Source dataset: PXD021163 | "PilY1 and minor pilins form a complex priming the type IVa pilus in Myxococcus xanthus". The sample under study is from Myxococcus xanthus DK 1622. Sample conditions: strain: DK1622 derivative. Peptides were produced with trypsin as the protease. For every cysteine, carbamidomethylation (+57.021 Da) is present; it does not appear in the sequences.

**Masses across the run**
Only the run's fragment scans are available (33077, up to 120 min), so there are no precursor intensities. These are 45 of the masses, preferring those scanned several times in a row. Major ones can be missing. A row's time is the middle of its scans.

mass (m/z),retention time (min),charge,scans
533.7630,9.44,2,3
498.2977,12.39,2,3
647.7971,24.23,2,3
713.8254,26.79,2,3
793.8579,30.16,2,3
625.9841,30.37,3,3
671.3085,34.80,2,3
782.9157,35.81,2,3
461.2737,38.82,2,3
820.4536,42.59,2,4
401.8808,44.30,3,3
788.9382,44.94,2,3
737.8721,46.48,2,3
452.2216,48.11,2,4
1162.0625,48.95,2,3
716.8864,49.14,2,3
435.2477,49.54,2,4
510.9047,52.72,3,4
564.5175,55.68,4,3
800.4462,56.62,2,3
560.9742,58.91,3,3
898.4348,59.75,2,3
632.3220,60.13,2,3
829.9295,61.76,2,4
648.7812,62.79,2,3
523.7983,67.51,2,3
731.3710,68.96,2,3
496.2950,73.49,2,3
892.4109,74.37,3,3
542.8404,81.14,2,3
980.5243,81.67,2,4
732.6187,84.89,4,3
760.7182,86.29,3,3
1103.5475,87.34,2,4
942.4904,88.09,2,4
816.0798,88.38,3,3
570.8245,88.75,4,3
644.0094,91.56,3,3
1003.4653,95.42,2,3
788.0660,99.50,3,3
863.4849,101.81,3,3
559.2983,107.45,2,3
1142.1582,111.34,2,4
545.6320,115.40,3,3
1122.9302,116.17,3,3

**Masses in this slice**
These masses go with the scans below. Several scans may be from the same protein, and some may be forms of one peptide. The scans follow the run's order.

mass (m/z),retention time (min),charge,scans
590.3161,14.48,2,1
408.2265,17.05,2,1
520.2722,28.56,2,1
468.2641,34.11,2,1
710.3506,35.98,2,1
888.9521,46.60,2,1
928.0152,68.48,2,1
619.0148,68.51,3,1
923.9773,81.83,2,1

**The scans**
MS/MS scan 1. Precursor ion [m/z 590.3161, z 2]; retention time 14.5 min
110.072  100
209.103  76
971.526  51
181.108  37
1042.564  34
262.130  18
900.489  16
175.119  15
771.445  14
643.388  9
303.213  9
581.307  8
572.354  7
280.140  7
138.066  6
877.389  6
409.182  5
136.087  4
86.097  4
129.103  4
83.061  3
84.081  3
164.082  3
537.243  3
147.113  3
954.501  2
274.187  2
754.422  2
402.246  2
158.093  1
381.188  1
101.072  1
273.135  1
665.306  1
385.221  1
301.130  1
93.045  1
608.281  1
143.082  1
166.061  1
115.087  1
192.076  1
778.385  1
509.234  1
Top candidate: HAAEQAGLQVR 0.99
Peak labels: 86.097 is immonium L/I, 101.072 is immonium Q, 110.072 is immonium H, 115.087 is internal-AA-CO, 143.082 is internal-AA, 158.093 is y1-NH3, 175.119 is y1, 181.108 is a2, 209.103 is b2, 262.130 is b3-H2O, 274.187 is y2, 280.140 is b3, 381.188 is a4, 385.221 is y3-NH3, 402.246 is y3, 409.182 is b4, 537.243 is b5, 572.354 is y5, 581.307 is p-H2O++, 608.281 is b6, 643.388 is y6, 665.306 is b7, 754.422 is y7-NH3, 771.445 is y7, 778.385 is b8, 900.489 is y8, 954.501 is y9-NH3, 971.526 is y9, 1042.564 is y10

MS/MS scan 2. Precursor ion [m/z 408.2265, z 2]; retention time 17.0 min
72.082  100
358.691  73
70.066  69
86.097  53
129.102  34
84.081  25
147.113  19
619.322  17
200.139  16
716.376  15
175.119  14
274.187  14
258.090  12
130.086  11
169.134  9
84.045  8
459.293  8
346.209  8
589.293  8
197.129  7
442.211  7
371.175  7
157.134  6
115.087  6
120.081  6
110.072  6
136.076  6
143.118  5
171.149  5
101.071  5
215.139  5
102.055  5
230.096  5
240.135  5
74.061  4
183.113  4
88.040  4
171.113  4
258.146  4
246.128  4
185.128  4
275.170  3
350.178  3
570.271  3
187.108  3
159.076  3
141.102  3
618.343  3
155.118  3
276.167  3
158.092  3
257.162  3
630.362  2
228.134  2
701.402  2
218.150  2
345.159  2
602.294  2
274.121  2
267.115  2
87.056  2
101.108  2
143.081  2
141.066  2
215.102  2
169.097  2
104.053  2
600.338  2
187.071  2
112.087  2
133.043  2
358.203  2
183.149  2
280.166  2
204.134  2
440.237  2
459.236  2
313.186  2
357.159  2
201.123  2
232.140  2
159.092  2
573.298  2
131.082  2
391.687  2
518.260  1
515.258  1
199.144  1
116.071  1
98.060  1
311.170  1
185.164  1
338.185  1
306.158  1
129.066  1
Top candidate: VPCIAQK 0.99
Peak labels: 70.066 is immonium P, 72.082 is immonium V, 84.045 is immonium Q-NH3, 84.081 is immonium K-NH3, 86.097 is immonium L/I, 101.071 is immonium Q, 101.108 is immonium K, 129.102 is y1-H2O, 130.086 is y1-NH3, 133.043 is immonium C(cam), 147.113 is y1, 157.134 is internal-IA-CO, 169.134 is a2, 185.128 is internal-IA, 197.129 is b2, 230.096 is internal-PC-CO, 246.128 is internal-CI-CO, 257.162 is y2-H2O, 258.090 is internal-PC, 258.146 is y2-NH3, 274.121 is internal-CI, 275.170 is y2, 313.186 is internal-IAQ, 345.159 is internal-CIA, 346.209 is y3, 350.178 is y6-NH3++, 357.159 is b3, 358.691 is y6++, 371.175 is internal-PCI, 442.211 is internal-PCIA, 459.293 is y4, 570.271 is internal-PCIAQ, 602.294 is y5-NH3, 619.322 is y5, 716.376 is y6

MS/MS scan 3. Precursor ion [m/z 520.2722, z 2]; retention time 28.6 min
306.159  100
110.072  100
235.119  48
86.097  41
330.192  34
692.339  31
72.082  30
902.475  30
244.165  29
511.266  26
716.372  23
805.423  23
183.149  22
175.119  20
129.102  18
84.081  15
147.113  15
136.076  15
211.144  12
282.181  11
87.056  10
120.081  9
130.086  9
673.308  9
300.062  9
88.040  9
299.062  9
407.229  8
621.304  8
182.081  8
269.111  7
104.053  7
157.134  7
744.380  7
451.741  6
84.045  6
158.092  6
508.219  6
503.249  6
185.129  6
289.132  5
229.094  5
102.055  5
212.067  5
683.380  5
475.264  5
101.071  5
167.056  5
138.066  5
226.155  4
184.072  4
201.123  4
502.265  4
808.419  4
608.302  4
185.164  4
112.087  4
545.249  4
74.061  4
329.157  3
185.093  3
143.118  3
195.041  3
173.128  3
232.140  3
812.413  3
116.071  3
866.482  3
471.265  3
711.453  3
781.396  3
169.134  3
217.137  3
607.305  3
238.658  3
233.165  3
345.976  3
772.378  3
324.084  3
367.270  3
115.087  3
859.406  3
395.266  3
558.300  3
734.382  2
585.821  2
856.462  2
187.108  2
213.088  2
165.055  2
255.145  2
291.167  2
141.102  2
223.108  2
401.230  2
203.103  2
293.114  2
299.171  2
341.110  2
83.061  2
Top candidate: HPLAISDMR 0.99
Peak labels: 86.097 is immonium L/I, 88.040 is immonium D, 104.053 is immonium M, 110.072 is immonium H, 112.087 is immonium R-NH3, 157.134 is internal-LA-CO, 158.092 is y1-NH3, 173.128 is internal-IS-CO, 175.119 is y1, 183.149 is internal-PL-CO, 185.129 is internal-LA, 201.123 is internal-IS, 211.144 is internal-PL, 235.119 is b2, 282.181 is internal-PLA, 289.132 is y2-NH3, 306.159 is y2, 330.192 is b3-H2O, 395.266 is internal-PLAI, 401.230 is b4-H2O, 451.741 is y8++, 508.219 is y4, 511.266 is p-H2O++, 621.304 is y5, 692.339 is y6, 716.372 is b7-H2O, 734.382 is b7, 805.423 is y7, 902.475 is y8

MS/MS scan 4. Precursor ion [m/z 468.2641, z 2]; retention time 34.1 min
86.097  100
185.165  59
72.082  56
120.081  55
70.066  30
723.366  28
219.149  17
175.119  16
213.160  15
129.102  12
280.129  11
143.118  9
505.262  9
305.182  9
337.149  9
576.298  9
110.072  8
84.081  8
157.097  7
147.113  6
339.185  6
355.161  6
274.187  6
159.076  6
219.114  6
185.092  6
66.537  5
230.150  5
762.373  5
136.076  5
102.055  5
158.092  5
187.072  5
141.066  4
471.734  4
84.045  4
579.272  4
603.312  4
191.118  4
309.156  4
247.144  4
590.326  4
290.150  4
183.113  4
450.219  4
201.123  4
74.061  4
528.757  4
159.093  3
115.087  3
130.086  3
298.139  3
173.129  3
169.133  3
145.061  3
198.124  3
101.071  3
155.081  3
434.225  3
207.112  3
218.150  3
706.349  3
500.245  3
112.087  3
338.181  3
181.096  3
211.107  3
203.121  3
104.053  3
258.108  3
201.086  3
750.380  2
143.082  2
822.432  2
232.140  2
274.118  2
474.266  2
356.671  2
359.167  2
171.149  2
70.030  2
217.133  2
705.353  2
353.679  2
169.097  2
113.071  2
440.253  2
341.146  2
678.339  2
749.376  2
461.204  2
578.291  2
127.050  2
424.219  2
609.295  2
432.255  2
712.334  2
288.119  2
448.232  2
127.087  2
Top candidate: LVFAAESAK 0.99
Peak labels: 72.082 is immonium V, 84.045 is immonium E-H2O, 84.081 is immonium K-NH3, 86.097 is immonium L/I, 102.055 is immonium E, 115.087 is internal-AA-CO, 120.081 is immonium F, 129.102 is y1-H2O, 130.086 is y1-NH3, 141.066 is internal-SA-H2O, 143.082 is internal-AA, 147.113 is y1, 159.076 is internal-SA, 185.165 is a2, 191.118 is internal-FA-CO, 201.086 is internal-AE, 201.123 is y2-NH3, 213.160 is b2, 218.150 is y2, 219.114 is internal-FA, 219.149 is internal-VF-CO, 247.144 is internal-VF, 288.119 is internal-AES, 290.150 is internal-FAA, 305.182 is y3, 434.225 is y4, 505.262 is y5, 576.298 is y6, 705.353 is y7-H2O, 723.366 is y7, 822.432 is y8

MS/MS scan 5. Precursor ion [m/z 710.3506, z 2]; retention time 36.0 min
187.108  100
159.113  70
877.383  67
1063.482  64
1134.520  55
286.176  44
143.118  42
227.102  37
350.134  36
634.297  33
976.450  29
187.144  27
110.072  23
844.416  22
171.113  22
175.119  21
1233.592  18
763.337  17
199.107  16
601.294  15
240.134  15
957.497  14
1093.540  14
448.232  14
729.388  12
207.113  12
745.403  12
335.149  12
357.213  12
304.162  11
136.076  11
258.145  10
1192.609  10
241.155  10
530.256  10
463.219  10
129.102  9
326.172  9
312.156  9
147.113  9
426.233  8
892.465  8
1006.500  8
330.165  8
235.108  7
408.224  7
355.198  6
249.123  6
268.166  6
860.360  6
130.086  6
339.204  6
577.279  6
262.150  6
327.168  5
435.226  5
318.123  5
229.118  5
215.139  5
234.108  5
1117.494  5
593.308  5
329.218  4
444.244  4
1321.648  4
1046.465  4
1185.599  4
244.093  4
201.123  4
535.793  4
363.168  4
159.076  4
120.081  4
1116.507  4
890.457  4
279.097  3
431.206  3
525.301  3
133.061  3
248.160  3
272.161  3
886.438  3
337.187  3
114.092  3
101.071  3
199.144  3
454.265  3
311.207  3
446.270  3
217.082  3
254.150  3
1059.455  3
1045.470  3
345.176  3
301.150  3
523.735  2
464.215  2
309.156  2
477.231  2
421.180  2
Top candidate: SVVASVNEGEICR 0.99
Peak labels: 143.118 is internal-VA-CO, 159.076 is internal-AS, 159.113 is a2, 171.113 is internal-VA, 175.119 is y1, 187.108 is b2, 199.144 is internal-VV, 240.134 is internal-VAS-H2O, 244.093 is internal-NE, 258.145 is internal-VAS, 268.166 is b3-H2O, 286.176 is b3, 301.150 is internal-SVN, 318.123 is y2-NH3, 329.218 is a4, 335.149 is y2, 339.204 is b4-H2O, 357.213 is b4, 426.233 is b5-H2O, 431.206 is y3-NH3, 444.244 is b5, 448.232 is y3, 523.735 is y9-NH3++, 525.301 is b6-H2O, 577.279 is y4, 634.297 is y5, 763.337 is y6, 860.360 is y7-NH3, 877.383 is y7, 976.450 is y8, 1045.470 is y9-H2O, 1046.465 is y9-NH3, 1063.482 is y9, 1116.507 is y10-H2O, 1117.494 is y10-NH3, 1134.520 is y10, 1233.592 is y11

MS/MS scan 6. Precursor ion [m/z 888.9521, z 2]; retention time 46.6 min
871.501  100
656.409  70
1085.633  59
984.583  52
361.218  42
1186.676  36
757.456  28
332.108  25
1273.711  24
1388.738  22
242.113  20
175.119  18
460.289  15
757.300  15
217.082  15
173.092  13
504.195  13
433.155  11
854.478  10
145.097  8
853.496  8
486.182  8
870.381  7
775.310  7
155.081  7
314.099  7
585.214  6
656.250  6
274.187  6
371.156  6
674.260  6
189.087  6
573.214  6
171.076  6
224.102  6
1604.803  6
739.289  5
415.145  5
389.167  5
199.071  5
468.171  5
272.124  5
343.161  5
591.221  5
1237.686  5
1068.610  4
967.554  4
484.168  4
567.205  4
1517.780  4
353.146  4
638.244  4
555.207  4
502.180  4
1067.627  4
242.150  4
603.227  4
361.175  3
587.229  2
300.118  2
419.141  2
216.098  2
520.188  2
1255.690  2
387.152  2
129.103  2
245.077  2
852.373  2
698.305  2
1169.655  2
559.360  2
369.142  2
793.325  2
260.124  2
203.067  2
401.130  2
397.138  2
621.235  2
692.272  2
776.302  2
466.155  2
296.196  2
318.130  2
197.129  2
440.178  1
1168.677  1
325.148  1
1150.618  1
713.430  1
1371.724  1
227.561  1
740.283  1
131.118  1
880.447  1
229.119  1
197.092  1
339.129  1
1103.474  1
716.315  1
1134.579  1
Top candidate: ATSEDSTTINTPVVSVR 0.99
Peak labels: 145.097 is a2, 155.081 is b2-H2O, 171.076 is internal-TS-H2O, 173.092 is b2, 175.119 is y1, 189.087 is internal-TS, 197.129 is internal-PV, 199.071 is internal-SE-H2O, 203.067 is internal-DS, 216.098 is internal-NT, 217.082 is internal-SE, 242.113 is b3-H2O, 245.077 is internal-ED, 260.124 is b3, 274.187 is y2, 296.196 is internal-PVV, 300.118 is internal-TSE-H2O, 314.099 is internal-SED-H2O, 318.130 is internal-TSE, 332.108 is internal-SED, 361.175 is a4, 361.218 is y3, 371.156 is b4-H2O, 389.167 is b4, 419.141 is internal-SEDS, 433.155 is internal-TSED, 460.289 is y4, 486.182 is b5-H2O, 504.195 is b5, 559.360 is y5, 573.214 is b6-H2O, 591.221 is b6, 656.409 is y6, 674.260 is b7-H2O, 692.272 is b7, 757.456 is y7, 775.310 is b8-H2O, 793.325 is b8, 853.496 is y8-H2O, 854.478 is y8-NH3, 871.501 is y8, 880.447 is p-NH3++, 967.554 is y9-NH3, 984.583 is y9, 1067.627 is y10-H2O, 1068.610 is y10-NH3, 1085.633 is y10, 1168.677 is y11-H2O, 1169.655 is y11-NH3, 1186.676 is y11, 1255.690 is y12-H2O, 1273.711 is y12, 1388.738 is y13, 1517.780 is y14, 1604.803 is y15

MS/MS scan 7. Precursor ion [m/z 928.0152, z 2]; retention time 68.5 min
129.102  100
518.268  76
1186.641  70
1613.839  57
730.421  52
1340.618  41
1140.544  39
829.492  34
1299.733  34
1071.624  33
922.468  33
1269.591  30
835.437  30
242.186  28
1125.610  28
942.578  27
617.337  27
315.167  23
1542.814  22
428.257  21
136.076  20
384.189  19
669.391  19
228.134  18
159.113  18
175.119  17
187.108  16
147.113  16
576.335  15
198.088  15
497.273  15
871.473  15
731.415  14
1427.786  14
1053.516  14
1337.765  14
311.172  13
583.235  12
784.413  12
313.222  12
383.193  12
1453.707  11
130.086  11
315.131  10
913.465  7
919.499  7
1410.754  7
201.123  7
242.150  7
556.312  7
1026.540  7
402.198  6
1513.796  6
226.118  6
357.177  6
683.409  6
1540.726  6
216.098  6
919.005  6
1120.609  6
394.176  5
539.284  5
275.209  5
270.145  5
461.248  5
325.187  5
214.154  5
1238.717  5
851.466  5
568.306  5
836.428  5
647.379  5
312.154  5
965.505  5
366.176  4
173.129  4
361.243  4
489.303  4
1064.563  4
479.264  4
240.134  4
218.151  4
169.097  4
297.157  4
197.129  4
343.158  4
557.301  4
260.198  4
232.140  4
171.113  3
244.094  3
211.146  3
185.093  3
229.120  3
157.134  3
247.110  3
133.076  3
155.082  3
Top candidate: LKADQIDELVLVGGQTR 0.99
Peak labels: 175.119 is y1, 201.123 is internal-ID-CO, 214.154 is internal-QI-CO, 216.098 is internal-DQ-CO, 229.120 is internal-ID, 242.150 is internal-QI, 242.186 is b2, 244.094 is internal-DQ, 313.222 is b3, 315.131 is internal-ADQ, 315.167 is internal-KAD, 357.177 is internal-DQI, 428.257 is b4, 461.248 is y4, 518.268 is y5, 539.284 is b5-NH3, 556.312 is b5, 617.337 is y6, 669.391 is b6, 730.421 is y7, 784.413 is b7, 829.492 is y8, 871.473 is y16++, 913.465 is b8, 919.005 is p-H2O++, 919.499 is p-NH3++, 942.578 is y9, 1026.540 is b9, 1071.624 is y10, 1125.610 is b10, 1186.641 is y11, 1238.717 is b11, 1299.733 is y12, 1337.765 is b12, 1410.754 is y13-NH3, 1427.786 is y13, 1542.814 is y14, 1613.839 is y15

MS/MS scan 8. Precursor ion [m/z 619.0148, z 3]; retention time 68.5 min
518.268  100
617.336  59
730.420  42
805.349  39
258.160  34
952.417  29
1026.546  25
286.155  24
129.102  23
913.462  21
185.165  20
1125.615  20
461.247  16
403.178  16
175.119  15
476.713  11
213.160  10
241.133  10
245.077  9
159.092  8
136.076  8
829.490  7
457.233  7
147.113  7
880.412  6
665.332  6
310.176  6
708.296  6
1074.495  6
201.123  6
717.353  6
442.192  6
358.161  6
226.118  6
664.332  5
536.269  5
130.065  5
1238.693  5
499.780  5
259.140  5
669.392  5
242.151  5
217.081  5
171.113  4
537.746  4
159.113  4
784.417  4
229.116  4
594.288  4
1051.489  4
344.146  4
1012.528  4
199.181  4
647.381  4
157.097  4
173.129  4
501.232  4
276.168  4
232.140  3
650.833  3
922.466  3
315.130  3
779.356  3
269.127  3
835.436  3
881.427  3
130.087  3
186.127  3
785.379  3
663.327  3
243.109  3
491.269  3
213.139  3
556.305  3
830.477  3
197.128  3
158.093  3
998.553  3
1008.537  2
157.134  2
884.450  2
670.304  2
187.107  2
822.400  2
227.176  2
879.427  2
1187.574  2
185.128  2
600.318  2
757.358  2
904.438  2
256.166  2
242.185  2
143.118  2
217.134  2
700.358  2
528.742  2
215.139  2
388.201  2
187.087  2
The same neutral mass as scan 7, at another charge and at about the same time. Recurring here: scan 7's b10, b11, y1, y4, y5, y6, y7 and y8.
Top candidate: LKADQIDELVLVGGQTR 0.99
Peak labels: 129.102 is internal-VG-CO, 157.097 is internal-VG, 158.093 is y1-NH3, 175.119 is y1, 185.165 is internal-LV-CO, 201.123 is internal-ID-CO, 213.160 is internal-LV, 217.081 is internal-DE-CO, 229.116 is internal-ID, 242.151 is internal-QI, 242.185 is b2, 243.109 is internal-GGQ, 245.077 is internal-DE, 259.140 is y2-NH3, 276.168 is y2, 315.130 is internal-ADQ, 358.161 is internal-IDE, 457.233 is b8++, 461.247 is y4, 518.268 is y5, 556.305 is b5, 617.336 is y6, 669.392 is b6, 730.420 is y7, 784.417 is b7, 829.490 is y8, 913.462 is b8, 998.553 is a9, 1008.537 is b9-H2O, 1026.546 is b9, 1125.615 is b10, 1238.693 is b11
Looks chimeric with: KFPQTDIDEVILGHTNEPEYK/4 at m/z 619.06, with 147.113 is y1, 310.176 is y2, 536.269 is y4, 717.353 is b6, 779.356 is y6, 1187.574 is y10

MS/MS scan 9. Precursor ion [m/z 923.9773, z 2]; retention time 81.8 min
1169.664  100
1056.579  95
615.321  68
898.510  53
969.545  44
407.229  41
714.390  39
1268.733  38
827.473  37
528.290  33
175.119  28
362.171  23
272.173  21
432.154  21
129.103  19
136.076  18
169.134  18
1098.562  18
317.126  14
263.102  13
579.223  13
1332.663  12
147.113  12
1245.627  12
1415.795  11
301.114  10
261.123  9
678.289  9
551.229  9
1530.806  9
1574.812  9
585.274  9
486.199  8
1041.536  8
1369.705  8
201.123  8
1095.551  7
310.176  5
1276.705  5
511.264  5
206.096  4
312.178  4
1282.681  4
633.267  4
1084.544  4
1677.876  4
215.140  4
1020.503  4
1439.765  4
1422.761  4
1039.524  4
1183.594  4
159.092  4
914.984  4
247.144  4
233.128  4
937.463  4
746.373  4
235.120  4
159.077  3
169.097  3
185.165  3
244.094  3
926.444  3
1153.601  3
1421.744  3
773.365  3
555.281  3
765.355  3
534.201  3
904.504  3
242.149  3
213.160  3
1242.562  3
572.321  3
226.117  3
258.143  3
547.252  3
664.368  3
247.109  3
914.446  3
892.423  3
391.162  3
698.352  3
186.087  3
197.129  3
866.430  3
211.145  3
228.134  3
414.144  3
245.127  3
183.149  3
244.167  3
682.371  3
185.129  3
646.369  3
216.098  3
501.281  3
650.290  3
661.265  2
Top candidate: MGQDFVLSAALVSPQGAR 0.99
Peak labels: 159.077 is internal-SA, 175.119 is y1, 185.129 is internal-AL, 185.165 is internal-VL-CO, 186.087 is internal-GQ, 201.123 is internal-LS, 213.160 is internal-VL, 216.098 is internal-QD-CO, 226.117 is internal-PQ, 244.094 is internal-QD, 247.144 is internal-FV, 263.102 is internal-DF, 301.114 is internal-GQD, 317.126 is b3, 362.171 is internal-DFV, 391.162 is internal-QDF, 414.144 is b4-H2O, 432.154 is b4, 511.264 is y5-NH3, 528.290 is y5, 551.229 is a5, 579.223 is b5, 615.321 is y6, 661.265 is b6-NH3, 678.289 is b6, 714.390 is y7, 773.365 is b7-H2O, 827.473 is y8, 898.510 is y9, 969.545 is y10, 1056.579 is y11, 1169.664 is y12, 1268.733 is y13, 1415.795 is y14

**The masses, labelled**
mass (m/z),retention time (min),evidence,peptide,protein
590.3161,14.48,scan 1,HAAEQAGLQVR,DnaK family protein (Q1D211)
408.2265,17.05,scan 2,VPCIAQK,DnaK family protein (Q1D211)
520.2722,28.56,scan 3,HPLAISDMR,DnaK family protein (Q1D211)
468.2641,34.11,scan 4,LVFAAESAK,DnaK family protein (Q1D211)
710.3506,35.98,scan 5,SVVASVNEGEICR,Response regulator (Q1D125)
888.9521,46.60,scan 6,ATSEDSTTINTPVVSVR,Lipoprotein (Q1D427)
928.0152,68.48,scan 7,LKADQIDELVLVGGQTR,DnaK family protein (Q1D211)
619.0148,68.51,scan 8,LKADQIDELVLVGGQTR,DnaK family protein (Q1D211)
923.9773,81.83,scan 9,MGQDFVLSAALVSPQGAR,DnaK family protein (Q1D211)

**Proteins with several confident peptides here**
- Scans 1, 2, 3, 4, 7, 8 and 9: 6 peptides of DnaK family protein (MXAN_5159, Q1D211). These scans cover residues 159-169, 260-268, 281-287, 327-343 and 472-498 of its 504 residues.